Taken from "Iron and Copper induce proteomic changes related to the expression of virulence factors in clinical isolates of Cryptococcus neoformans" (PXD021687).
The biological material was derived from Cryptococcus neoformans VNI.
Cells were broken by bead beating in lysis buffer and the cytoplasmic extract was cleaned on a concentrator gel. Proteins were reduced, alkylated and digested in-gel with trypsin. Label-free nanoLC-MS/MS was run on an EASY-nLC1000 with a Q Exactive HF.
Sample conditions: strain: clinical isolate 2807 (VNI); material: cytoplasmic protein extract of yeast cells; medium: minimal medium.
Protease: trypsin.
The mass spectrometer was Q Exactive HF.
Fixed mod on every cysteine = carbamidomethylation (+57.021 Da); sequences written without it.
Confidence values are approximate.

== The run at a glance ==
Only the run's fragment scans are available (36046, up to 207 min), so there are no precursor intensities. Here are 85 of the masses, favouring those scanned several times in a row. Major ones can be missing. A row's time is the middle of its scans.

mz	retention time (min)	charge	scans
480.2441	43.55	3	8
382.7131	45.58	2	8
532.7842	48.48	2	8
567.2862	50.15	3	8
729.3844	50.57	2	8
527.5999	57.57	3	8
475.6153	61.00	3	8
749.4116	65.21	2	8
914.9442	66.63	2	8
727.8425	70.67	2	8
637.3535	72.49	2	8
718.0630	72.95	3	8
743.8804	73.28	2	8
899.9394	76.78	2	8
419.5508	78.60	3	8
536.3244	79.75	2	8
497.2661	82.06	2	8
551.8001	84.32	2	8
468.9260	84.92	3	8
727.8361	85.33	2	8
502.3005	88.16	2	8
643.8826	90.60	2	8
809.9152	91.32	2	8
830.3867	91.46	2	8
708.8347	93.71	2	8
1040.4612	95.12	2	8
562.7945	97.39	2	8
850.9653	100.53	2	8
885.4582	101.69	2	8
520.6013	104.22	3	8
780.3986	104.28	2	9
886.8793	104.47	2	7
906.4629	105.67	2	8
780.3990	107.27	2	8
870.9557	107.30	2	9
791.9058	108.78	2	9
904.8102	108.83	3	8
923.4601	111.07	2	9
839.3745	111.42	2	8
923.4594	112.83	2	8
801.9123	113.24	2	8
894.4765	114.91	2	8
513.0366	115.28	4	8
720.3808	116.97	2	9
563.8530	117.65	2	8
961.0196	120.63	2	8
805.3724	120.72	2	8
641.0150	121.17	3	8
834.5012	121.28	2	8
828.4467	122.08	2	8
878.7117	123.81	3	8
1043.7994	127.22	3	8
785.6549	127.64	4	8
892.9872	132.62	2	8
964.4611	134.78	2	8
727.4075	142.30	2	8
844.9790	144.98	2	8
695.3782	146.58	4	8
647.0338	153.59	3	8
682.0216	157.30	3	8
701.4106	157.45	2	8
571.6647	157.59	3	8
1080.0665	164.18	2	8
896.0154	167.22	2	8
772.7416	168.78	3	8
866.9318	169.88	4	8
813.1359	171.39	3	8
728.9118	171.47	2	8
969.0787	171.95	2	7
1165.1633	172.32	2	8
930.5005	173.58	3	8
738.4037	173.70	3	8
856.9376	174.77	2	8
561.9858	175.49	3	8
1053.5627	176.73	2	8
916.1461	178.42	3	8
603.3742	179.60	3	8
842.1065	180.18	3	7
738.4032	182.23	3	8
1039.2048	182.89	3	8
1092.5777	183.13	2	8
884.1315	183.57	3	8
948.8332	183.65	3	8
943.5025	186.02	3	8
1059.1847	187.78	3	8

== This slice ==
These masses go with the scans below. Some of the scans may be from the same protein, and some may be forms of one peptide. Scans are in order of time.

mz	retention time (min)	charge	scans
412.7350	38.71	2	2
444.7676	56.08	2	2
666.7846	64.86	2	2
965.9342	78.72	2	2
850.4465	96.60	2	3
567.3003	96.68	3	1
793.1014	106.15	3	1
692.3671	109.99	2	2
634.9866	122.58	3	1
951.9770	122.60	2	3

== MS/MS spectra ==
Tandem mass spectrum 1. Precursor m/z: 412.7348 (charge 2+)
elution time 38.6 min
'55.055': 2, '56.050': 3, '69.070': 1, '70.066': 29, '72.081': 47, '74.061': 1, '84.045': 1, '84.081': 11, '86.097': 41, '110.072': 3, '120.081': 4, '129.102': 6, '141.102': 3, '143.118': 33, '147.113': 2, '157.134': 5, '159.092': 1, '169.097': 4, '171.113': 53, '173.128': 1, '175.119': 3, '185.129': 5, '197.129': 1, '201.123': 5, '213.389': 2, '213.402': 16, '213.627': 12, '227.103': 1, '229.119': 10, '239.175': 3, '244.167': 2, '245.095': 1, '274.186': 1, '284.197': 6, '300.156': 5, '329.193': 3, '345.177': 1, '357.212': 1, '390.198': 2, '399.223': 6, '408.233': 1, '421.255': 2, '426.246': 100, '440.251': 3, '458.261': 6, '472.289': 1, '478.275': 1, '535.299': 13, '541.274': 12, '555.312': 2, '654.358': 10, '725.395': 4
Ions assigned: 70.066 imm P; 72.081 imm V; 86.097 imm L/I; 143.118 a2; 157.134 int. AL-CO; 171.113 b2; 175.119 y1; 185.129 int. AL; 201.123 int. LD-CO; 213.627 y4^2; 229.119 int. LD; 284.197 b3; 300.156 int. ALD; 329.193 y3; 399.223 b4; 408.233 y4-H2O; 426.246 y4; 541.274 y5; 654.358 y6; 725.395 y7
Best candidate: VALDPPGR
Confidence: very strong
Other contenders: nothing close

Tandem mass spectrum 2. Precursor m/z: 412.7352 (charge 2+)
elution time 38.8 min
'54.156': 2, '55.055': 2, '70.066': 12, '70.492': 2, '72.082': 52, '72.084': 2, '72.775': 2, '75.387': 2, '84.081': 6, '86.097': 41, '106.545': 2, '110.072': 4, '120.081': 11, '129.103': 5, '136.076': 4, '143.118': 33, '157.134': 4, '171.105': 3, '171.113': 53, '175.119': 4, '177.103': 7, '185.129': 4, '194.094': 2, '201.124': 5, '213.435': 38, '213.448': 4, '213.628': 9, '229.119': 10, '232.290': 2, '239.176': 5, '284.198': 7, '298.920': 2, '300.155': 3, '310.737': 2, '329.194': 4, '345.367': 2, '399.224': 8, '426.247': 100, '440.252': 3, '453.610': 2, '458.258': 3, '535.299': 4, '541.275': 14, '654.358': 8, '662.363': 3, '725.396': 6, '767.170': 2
Same precursor as scan 1 and at about the same time. The peaks in common include scan 1's b4, y1, y3, y4, y4^2, y5, y6 and y7.
Ions assigned: 70.066 imm P; 72.082 imm V; 86.097 imm L/I; 143.118 a2; 157.134 int. AL-CO; 171.113 b2; 175.119 y1; 185.129 int. AL; 201.124 int. LD-CO; 213.628 y4^2; 229.119 int. LD; 284.198 b3; 300.155 int. ALD; 329.194 y3; 399.224 b4; 426.247 y4; 541.275 y5; 654.358 y6; 725.396 y7
Best candidate: VALDPPGR
Confidence: very strong
Other contenders: nothing close

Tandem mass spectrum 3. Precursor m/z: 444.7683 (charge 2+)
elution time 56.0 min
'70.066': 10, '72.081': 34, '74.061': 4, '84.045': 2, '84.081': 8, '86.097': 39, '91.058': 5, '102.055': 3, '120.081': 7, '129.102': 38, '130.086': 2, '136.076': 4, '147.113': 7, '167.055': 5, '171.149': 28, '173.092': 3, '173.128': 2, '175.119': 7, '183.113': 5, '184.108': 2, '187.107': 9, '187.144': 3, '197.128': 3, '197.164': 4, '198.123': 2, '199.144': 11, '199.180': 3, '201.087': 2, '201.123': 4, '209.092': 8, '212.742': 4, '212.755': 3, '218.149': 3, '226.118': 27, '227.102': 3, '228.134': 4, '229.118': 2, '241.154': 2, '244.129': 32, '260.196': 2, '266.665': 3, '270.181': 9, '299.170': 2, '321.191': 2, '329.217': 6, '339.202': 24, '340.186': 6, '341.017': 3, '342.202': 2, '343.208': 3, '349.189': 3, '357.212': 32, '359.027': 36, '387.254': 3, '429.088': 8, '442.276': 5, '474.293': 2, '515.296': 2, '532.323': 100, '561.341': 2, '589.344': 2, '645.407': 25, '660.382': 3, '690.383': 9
Ions assigned: 72.081 imm V; 84.045 imm E-H2O; 84.081 imm K-NH3; 86.097 imm L/I; 102.055 imm E; 129.102 y1-H2O; 130.086 y1-NH3; 147.113 y1; 171.149 a2; 199.144 b2; 201.123 y2-NH3; 218.149 y2; 342.202 int. VEL; 349.189 y3; 561.341 y5; 690.383 y6
Best candidate: VVELVMAK
Confidence: moderate
Other contenders: DKLPIFR (very weak)
More than one sequence is compatible with the scan.

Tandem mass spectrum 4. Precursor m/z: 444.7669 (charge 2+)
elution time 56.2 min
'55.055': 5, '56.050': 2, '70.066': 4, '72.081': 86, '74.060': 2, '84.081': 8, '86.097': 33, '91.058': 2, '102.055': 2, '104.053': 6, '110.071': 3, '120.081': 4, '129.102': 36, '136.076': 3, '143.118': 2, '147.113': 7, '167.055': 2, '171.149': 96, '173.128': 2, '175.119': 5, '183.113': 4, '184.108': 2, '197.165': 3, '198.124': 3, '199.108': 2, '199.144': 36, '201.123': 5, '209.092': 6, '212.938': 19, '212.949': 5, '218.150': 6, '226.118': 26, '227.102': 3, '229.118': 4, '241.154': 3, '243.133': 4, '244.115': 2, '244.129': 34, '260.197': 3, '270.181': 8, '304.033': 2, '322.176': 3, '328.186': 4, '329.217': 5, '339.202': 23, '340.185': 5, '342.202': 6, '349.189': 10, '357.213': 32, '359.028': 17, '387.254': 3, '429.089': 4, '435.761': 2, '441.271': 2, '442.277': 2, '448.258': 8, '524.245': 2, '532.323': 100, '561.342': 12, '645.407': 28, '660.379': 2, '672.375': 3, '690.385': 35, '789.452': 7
Ions assigned: 72.081 imm V; 84.081 imm K-NH3; 86.097 imm L/I; 102.055 imm E; 104.053 imm M; 129.102 y1-H2O; 147.113 y1; 171.149 a2; 199.144 b2; 201.123 y2-NH3; 218.150 y2; 229.118 int. VE; 243.133 int. EL; 328.186 b3; 342.202 int. VEL; 349.189 y3; 435.761 prec-H2O^2; 441.271 b4; 448.258 y4; 561.342 y5; 672.375 y6-H2O; 690.385 y6; 789.452 y7
Best candidate: VVELVMAK
Confidence: very strong
Other contenders: nothing close

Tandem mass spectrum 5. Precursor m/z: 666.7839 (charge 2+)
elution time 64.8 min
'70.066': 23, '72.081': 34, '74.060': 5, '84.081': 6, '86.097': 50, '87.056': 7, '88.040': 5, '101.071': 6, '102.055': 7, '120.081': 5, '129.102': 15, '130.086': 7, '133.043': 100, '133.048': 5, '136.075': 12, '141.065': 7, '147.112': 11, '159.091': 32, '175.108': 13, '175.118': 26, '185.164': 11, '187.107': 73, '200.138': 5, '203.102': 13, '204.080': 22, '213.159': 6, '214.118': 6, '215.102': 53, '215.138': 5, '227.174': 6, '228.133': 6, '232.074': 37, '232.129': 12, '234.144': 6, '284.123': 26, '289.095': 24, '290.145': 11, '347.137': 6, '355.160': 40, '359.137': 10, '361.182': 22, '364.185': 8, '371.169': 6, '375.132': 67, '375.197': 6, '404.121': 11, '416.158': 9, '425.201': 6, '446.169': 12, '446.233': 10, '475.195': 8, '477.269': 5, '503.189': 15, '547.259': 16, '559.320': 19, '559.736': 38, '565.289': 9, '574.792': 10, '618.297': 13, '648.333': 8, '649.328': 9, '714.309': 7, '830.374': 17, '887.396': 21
Ions assigned: 70.066 imm P; 72.081 imm V; 88.040 a1; 133.043 imm C(cam); 159.091 imm W; 175.118 y1; 187.107 a2; 204.080 int. CA-CO; 215.102 b2; 232.074 int. CA; 284.123 int. PDA; 289.095 int. CAG; 290.145 y2; 347.137 a3; 361.182 y3; 375.132 b3; 446.169 b4; 475.195 a5; 503.189 b5; 547.259 y4; 559.736 y10^2; 618.297 y5; 830.374 y7; 887.396 y8
Best candidate: DVCAGPDAWADR
Confidence: very strong
Other contenders: nothing close

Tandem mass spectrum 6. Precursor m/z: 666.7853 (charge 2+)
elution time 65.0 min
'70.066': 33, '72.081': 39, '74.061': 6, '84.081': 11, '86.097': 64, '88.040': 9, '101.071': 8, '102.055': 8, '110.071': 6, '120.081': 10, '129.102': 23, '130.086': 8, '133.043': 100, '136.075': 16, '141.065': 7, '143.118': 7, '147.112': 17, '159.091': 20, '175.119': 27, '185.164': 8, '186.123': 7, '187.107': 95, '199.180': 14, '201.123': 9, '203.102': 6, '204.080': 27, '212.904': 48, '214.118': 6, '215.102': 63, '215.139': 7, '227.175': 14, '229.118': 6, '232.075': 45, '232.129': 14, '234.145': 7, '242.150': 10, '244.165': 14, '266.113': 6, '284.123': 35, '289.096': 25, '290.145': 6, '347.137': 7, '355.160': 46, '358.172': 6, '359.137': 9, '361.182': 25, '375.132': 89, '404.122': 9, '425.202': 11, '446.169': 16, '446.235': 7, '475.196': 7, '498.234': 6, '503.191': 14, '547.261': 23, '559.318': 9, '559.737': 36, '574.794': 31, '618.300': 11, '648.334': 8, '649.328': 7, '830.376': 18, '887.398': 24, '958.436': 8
The same precursor as scan 5 and at about the same time. Recurring here: scan 5's y1, y2, y3, y4, y5, y7, y8 and y10^2.
Ions assigned: 70.066 imm P; 72.081 imm V; 88.040 a1; 133.043 imm C(cam); 159.091 imm W; 175.119 y1; 187.107 a2; 204.080 int. CA-CO; 215.102 b2; 232.075 int. CA; 284.123 int. PDA; 289.096 int. CAG; 290.145 y2; 347.137 a3; 361.182 y3; 375.132 b3; 446.169 b4; 475.196 a5; 503.191 b5; 547.261 y4; 559.737 y10^2; 618.300 y5; 830.376 y7; 887.398 y8; 958.436 y9
Best candidate: DVCAGPDAWADR
Confidence: very strong
Other contenders: nothing close

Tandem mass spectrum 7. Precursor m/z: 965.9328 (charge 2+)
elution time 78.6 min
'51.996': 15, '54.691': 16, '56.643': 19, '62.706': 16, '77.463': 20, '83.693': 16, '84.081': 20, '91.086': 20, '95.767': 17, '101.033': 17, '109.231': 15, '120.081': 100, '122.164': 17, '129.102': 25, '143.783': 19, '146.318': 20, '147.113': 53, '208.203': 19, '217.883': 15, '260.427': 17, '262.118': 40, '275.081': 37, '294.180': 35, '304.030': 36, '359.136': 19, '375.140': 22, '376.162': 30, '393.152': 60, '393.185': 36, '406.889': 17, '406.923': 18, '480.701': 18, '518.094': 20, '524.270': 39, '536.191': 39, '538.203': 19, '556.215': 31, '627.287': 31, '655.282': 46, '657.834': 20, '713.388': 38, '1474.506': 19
Ions assigned: 84.081 imm K-NH3; 120.081 imm F; 129.102 y1-H2O; 147.113 y1; 262.118 b2; 294.180 y2; 359.136 b3-NH3; 376.162 b3; 524.270 y4; 536.191 b4
Best candidate: FNNCGPSPQLEYETFK
Confidence: strong
Other contenders: nothing close

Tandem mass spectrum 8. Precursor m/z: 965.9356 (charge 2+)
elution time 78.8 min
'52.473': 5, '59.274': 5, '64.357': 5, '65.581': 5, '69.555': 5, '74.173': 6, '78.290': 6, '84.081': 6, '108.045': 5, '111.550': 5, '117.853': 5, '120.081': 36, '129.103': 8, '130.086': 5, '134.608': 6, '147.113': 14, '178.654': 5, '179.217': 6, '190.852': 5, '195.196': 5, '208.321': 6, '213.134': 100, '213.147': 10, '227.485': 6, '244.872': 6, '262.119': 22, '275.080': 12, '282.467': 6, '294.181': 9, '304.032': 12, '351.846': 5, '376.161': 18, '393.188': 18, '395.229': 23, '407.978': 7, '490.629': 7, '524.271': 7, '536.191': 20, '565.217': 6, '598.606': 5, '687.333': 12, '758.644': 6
Same precursor as scan 7 and at about the same time. Recurring here: scan 7's b2, b3, b4, y1, y2 and y4.
Ions assigned: 84.081 imm K-NH3; 120.081 imm F; 129.103 y1-H2O; 130.086 y1-NH3; 147.113 y1; 262.119 b2; 294.181 y2; 376.161 b3; 395.229 y3; 524.271 y4; 536.191 b4; 687.333 y5
Best candidate: FNNCGPSPQLEYETFK
Confidence: very strong
Other contenders: nothing close

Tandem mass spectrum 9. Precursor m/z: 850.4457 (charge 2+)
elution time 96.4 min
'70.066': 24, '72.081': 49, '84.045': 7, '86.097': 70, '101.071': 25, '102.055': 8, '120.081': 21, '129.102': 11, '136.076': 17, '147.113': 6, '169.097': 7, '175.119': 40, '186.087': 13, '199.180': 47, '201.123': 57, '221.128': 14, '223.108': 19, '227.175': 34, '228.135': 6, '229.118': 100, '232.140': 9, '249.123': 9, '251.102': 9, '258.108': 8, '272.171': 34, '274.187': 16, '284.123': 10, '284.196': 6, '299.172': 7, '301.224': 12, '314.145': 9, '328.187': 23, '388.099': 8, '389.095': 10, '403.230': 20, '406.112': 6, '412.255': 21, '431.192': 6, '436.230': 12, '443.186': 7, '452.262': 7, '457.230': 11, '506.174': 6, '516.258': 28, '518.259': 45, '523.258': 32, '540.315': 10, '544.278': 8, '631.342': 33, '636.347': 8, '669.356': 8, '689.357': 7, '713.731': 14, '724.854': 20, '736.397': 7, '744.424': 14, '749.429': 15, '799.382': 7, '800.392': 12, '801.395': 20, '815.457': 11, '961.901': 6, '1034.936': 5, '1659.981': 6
Ions assigned: 72.081 imm V; 84.045 imm E-H2O; 86.097 imm L/I; 101.071 imm Q; 102.055 imm E; 175.119 y1; 199.180 a2; 227.175 b2; 274.187 y2; 284.196 b3; 299.172 int. LGQ; 314.145 int. GQQ; 403.230 y3; 412.255 b4; 443.186 int. GQQE; 457.230 int. LDEV; 518.259 y4; 540.315 b5; 631.342 y5; 669.356 b6; 744.424 y6; 815.457 y7
Best candidate: LLGQQESEAILDEVR
Confidence: very strong
Other contenders: nothing close

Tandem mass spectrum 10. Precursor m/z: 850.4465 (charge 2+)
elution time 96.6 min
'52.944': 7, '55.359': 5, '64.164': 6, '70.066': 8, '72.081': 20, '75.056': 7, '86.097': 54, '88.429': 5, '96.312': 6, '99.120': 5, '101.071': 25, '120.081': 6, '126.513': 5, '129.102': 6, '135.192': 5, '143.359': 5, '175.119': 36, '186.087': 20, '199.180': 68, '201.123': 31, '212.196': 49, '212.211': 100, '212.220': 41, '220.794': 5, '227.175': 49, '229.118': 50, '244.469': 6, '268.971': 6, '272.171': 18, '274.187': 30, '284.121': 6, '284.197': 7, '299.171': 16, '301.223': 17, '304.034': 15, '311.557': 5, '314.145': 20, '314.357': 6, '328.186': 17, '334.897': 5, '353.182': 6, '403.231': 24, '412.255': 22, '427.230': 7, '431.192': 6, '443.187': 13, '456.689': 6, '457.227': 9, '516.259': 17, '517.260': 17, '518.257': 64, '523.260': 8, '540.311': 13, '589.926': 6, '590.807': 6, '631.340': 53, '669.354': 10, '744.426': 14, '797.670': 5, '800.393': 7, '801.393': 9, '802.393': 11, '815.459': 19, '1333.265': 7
Same precursor as scan 9 and at about the same time. Recurring here: that scan's b6, y1, y2, y3, y4, y5, y6 and y7.
Ions assigned: 72.081 imm V; 86.097 imm L/I; 101.071 imm Q; 175.119 y1; 186.087 int. GQ; 199.180 a2; 201.123 int. LD-CO; 227.175 b2; 229.118 int. LD; 274.187 y2; 284.197 b3; 299.171 int. LGQ; 314.145 int. GQQ; 403.231 y3; 412.255 b4; 427.230 int. LGQQ; 443.187 int. GQQE; 457.227 int. LDEV; 518.257 y4; 540.311 b5; 631.340 y5; 669.354 b6; 744.426 y6; 815.459 y7
Best candidate: LLGQQESEAILDEVR
Confidence: very strong
Other contenders: nothing close

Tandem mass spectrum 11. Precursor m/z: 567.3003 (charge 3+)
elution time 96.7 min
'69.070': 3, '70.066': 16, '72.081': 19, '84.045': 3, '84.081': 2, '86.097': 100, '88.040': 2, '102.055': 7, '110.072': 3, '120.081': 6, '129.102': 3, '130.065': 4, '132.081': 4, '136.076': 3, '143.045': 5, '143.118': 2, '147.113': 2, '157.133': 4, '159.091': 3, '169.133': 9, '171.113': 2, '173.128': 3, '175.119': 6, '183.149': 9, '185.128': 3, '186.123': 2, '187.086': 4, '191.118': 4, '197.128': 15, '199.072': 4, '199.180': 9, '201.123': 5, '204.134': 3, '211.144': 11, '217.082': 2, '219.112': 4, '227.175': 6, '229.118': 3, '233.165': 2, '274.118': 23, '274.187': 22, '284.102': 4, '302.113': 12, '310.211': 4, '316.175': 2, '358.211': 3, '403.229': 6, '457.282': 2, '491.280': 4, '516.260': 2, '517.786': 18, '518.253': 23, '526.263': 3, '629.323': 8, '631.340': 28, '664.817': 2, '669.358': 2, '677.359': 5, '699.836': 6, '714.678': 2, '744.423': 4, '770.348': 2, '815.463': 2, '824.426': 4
Same neutral mass as scan 10, at another charge and at about the same time. The peaks in common include scan 10's b6, y1, y2, y3, y4, y5, y6 and y7.
Ions assigned: 72.081 imm V; 84.045 imm E-H2O; 86.097 imm L/I; 88.040 imm D; 102.055 imm E; 143.118 int. LG-CO; 157.133 int. AI-CO; 171.113 int. LG; 175.119 y1; 185.128 int. AI; 199.072 int. ES-H2O; 199.180 a2; 201.123 int. LD-CO; 217.082 int. ES; 227.175 b2; 229.118 int. LD; 274.187 y2; 316.175 y5^2; 403.229 y3; 518.253 y4; 631.340 y5; 669.358 b6; 744.423 y6; 815.463 y7
Best candidate: LLGQQESEAILDEVR
Confidence: very strong
Other contenders: nothing close
Probably mixed in: VPIFWSSIGK [z=2] - 147.113 y1; 197.128 b2; 204.134 y2; 310.211 b3; 457.282 b4; 491.280 y5; 677.359 y6; 824.426 y7

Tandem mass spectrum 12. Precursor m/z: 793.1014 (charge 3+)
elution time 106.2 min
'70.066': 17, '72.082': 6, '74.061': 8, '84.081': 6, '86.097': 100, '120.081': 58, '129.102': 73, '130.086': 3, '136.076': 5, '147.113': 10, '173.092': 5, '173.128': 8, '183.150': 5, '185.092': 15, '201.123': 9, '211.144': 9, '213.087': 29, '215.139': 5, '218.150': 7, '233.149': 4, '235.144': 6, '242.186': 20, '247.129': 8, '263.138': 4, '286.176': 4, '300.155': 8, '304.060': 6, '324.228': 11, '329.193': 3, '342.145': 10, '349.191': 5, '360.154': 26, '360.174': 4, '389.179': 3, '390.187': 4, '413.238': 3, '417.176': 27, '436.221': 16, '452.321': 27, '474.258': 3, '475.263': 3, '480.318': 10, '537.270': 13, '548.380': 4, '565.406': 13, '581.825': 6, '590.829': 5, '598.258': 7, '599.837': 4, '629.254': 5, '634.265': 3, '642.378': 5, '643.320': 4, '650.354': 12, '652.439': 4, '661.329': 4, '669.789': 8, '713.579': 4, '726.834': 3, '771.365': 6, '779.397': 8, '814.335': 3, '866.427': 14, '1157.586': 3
Ions assigned: 70.066 imm P; 74.061 y1^2; 84.081 imm K-NH3; 86.097 imm L/I; 129.102 y1-H2O; 130.086 y1-NH3; 147.113 y1; 183.150 int. PL-CO; 185.092 int. PS; 201.123 y2-NH3; 211.144 int. PL; 215.139 int. TL; 218.150 y2; 242.186 b2; 324.228 int. PLL; 349.191 y3; 436.221 y4; 452.321 b4; 537.270 y5; 548.380 b5-NH3; 565.406 b5; 590.829 b12-H2O^2; 599.837 b12^2; 650.354 y6; 779.397 y7; 866.427 y8
Best candidate: IKPLLPSSSSSTLSISELTSMAK
Confidence: very strong
Other contenders: nothing close

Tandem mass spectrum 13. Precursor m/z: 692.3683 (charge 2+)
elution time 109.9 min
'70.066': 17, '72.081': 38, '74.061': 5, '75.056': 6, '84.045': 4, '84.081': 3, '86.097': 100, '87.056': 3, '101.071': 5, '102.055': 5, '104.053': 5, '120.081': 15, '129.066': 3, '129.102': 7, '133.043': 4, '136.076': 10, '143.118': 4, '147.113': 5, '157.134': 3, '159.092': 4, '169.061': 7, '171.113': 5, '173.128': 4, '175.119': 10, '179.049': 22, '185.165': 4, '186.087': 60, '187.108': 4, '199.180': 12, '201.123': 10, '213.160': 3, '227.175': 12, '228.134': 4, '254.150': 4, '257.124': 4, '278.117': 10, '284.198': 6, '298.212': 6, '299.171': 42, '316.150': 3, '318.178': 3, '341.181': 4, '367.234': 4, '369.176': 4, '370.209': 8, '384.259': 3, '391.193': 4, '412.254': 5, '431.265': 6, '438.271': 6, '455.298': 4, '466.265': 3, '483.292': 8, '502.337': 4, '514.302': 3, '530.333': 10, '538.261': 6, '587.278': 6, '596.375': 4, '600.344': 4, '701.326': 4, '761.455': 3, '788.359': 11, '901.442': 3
Ions assigned: 74.061 imm T; 84.045 imm Q-NH3; 86.097 imm L/I; 101.071 imm Q; 120.081 imm F; 136.076 imm Y; 169.061 b2-NH3; 173.128 int. LS-CO; 175.119 y1; 186.087 b2; 199.180 int. LL-CO; 201.123 int. LS; 227.175 int. LL; 298.212 int. LLA; 299.171 b3; 384.259 a4; 391.193 y3; 412.254 b4; 455.298 a5; 466.265 b5-NH3; 483.292 b5; 538.261 y4; 596.375 b6; 701.326 y5; 788.359 y6; 901.442 y7
Best candidate: GQLLALSYFTDR
Confidence: very strong
Other contenders: nothing close

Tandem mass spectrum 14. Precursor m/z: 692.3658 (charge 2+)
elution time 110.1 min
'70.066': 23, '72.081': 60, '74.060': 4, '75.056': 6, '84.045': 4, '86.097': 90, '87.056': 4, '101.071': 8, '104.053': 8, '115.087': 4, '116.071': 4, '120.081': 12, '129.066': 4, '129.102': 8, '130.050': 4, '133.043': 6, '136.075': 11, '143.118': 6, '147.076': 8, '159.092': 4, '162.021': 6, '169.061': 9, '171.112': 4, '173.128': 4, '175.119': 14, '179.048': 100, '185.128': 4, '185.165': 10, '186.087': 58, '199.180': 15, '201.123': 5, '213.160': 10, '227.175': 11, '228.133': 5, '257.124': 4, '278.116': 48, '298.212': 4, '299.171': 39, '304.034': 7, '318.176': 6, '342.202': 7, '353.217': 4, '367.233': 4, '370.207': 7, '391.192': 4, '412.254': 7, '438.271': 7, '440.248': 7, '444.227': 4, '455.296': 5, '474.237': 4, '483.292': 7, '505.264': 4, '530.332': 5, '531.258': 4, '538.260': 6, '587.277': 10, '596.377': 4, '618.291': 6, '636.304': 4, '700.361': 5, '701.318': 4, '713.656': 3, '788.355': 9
Same precursor as scan 13 and at about the same time. Recurring here: scan 13's b4, b5, b6, y1, y3, y4, y5 and y6.
Ions assigned: 74.060 imm T; 84.045 imm Q-NH3; 86.097 imm L/I; 101.071 imm Q; 120.081 imm F; 136.075 imm Y; 169.061 b2-NH3; 175.119 y1; 186.087 b2; 298.212 int. LLA; 299.171 b3; 391.192 y3; 412.254 b4; 455.296 a5; 483.292 b5; 538.260 y4; 596.377 b6; 701.318 y5; 788.355 y6
Best candidate: GQLLALSYFTDR
Confidence: very strong
Other contenders: nothing close

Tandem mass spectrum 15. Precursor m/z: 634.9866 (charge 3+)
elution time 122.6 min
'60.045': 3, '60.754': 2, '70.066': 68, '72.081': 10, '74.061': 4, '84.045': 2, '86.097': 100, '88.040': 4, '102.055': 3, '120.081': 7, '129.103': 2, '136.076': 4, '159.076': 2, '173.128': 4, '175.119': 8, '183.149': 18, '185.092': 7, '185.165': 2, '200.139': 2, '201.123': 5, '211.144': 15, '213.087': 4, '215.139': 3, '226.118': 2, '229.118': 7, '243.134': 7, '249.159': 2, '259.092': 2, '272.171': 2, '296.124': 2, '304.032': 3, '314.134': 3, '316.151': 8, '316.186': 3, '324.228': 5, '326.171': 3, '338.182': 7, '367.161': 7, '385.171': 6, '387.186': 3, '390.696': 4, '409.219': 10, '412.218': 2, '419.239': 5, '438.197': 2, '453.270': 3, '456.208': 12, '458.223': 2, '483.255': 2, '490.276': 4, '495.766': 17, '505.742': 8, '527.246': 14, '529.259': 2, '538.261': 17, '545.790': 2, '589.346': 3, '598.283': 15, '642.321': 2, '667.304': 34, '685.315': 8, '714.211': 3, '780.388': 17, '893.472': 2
Ions assigned: 60.045 imm S; 70.066 imm P; 74.061 imm T; 84.045 imm E-H2O; 86.097 imm L/I; 88.040 a1; 102.055 imm E; 136.076 imm Y; 159.076 int. AS; 173.128 int. SL-CO; 175.119 y1; 183.149 int. PL-CO; 185.092 a2; 201.123 int. SL; 211.144 int. PL; 213.087 b2; 215.139 int. LE-CO; 229.118 int. LD; 243.134 int. LE; 259.092 int. EE; 296.124 b3-H2O; 314.134 b3; 316.151 int. SLD; 324.228 int. PLL; 326.171 int. LDP; 338.182 y2; 367.161 b4-H2O; 385.171 b4; 387.186 int. ASLD; 390.696 y6^2; 409.219 y3; 412.218 int. PTAAA; 438.197 b5-H2O; 453.270 int. PLLE; 456.208 b5; 483.255 int. PTAAAA; 495.766 y8^2; 527.246 b6; 538.261 y4; 598.283 b7; 667.304 y5; 685.315 b8; 780.388 y6; 893.472 y7
Best candidate: DPTAAAASLDPLLEEAYR
Confidence: very strong
Other contenders: nothing close

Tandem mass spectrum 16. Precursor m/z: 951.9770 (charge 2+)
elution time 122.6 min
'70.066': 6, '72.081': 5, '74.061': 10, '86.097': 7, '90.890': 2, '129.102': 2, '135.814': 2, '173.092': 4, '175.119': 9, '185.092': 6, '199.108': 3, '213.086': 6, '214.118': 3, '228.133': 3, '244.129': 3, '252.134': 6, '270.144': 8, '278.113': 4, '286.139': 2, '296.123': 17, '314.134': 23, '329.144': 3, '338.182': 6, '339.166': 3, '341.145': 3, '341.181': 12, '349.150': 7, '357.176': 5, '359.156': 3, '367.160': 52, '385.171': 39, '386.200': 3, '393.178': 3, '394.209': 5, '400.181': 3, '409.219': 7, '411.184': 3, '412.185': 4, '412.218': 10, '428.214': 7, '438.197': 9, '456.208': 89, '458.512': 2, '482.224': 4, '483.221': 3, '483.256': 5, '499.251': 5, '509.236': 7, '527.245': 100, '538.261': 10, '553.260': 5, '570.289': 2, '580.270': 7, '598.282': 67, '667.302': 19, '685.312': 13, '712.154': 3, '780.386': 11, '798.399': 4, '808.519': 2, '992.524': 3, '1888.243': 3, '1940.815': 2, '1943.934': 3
Same neutral mass as scan 15, at another charge and at about the same time. The peaks in common include that scan's b7, b8, y1, y2, y3, y4, y5 and y6.
Ions assigned: 70.066 imm P; 74.061 imm T; 86.097 imm L/I; 173.092 int. TA; 175.119 y1; 185.092 a2; 199.108 int. PT; 213.086 b2; 214.118 int. AAA; 244.129 int. TAA; 252.134 int. PTA-H2O; 270.144 int. PTA; 286.139 a3; 296.123 b3-H2O; 314.134 b3; 338.182 y2; 341.181 int. PTAA; 357.176 a4; 367.160 b4-H2O; 385.171 b4; 409.219 y3; 412.218 int. PTAAA; 428.214 a5; 438.197 b5-H2O; 456.208 b5; 483.256 int. PTAAAA; 499.251 a6; 509.236 b6-H2O; 527.245 b6; 538.261 y4; 570.289 a7; 580.270 b7-H2O; 598.282 b7; 667.302 y5; 685.312 b8; 780.386 y6; 798.399 b9
Best candidate: DPTAAAASLDPLLEEAYR
Confidence: very strong
Other contenders: nothing close

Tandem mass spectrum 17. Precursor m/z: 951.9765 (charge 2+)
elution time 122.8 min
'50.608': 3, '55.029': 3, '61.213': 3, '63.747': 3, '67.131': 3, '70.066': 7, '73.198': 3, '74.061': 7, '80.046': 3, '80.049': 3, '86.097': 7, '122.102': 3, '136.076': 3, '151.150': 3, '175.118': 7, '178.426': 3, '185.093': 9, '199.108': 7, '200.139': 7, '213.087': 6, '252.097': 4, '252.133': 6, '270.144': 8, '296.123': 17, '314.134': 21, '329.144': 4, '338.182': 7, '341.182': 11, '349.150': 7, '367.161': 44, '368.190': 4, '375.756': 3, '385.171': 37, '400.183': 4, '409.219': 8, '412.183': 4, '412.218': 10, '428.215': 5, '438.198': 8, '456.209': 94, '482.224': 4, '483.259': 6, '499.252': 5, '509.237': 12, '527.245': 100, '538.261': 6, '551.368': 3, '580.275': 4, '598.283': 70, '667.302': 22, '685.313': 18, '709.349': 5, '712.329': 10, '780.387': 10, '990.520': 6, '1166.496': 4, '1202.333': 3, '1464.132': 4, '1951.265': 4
The same neutral mass as scan 15, at another charge and at about the same time. Recurring here: that scan's b7, b8, y1, y2, y3, y4, y5 and y6.
Ions assigned: 70.066 imm P; 74.061 imm T; 86.097 imm L/I; 136.076 imm Y; 175.118 y1; 185.093 a2; 199.108 int. PT; 213.087 b2; 252.133 int. PTA-H2O; 270.144 int. PTA; 296.123 b3-H2O; 314.134 b3; 338.182 y2; 341.182 int. PTAA; 367.161 b4-H2O; 385.171 b4; 409.219 y3; 412.218 int. PTAAA; 428.215 a5; 438.198 b5-H2O; 456.209 b5; 483.259 int. PTAAAA; 499.252 a6; 509.237 b6-H2O; 527.245 b6; 538.261 y4; 580.275 b7-H2O; 598.283 b7; 667.302 y5; 685.313 b8; 780.387 y6; 990.520 y8
Best candidate: DPTAAAASLDPLLEEAYR
Confidence: very strong
Other contenders: nothing close

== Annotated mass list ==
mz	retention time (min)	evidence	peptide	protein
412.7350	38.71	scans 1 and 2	VALDPPGR	guanosine-diphosphatase (J9VJB3)
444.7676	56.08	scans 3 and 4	VVELVMAK	guanosine-diphosphatase (J9VJB3)
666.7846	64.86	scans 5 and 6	DVCAGPDAWADR	guanosine-diphosphatase (J9VJB3)
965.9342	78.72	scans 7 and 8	FNNCGPSPQLEYETFK	guanosine-diphosphatase (J9VJB3)
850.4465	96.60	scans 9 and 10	LLGQQESEAILDEVR	guanosine-diphosphatase (J9VJB3)
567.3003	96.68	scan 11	LLGQQESEAILDEVR	guanosine-diphosphatase (J9VJB3)
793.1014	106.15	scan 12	IKPLLPSSSSSTLSISELTSMAK	guanosine-diphosphatase (J9VJB3)
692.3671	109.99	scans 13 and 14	GQLLALSYFTDR	guanosine-diphosphatase (J9VJB3)
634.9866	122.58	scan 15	DPTAAAASLDPLLEEAYR	guanosine-diphosphatase (J9VJB3)
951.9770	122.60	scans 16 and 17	DPTAAAASLDPLLEEAYR	guanosine-diphosphatase (J9VJB3)

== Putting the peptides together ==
- Scans 1, 2, 4, 5, 6, 7, 8, 9, 10, 11, 12, 13, 14, 15, 16 and 17: 8 peptides of guanosine-diphosphatase (CNAG_03996, J9VJB3). These scans cover residues 264-279, 291-308, 330-344, 494-501, 521-528 and 554-600 of its 671 residues. Scan 3 may belong here too.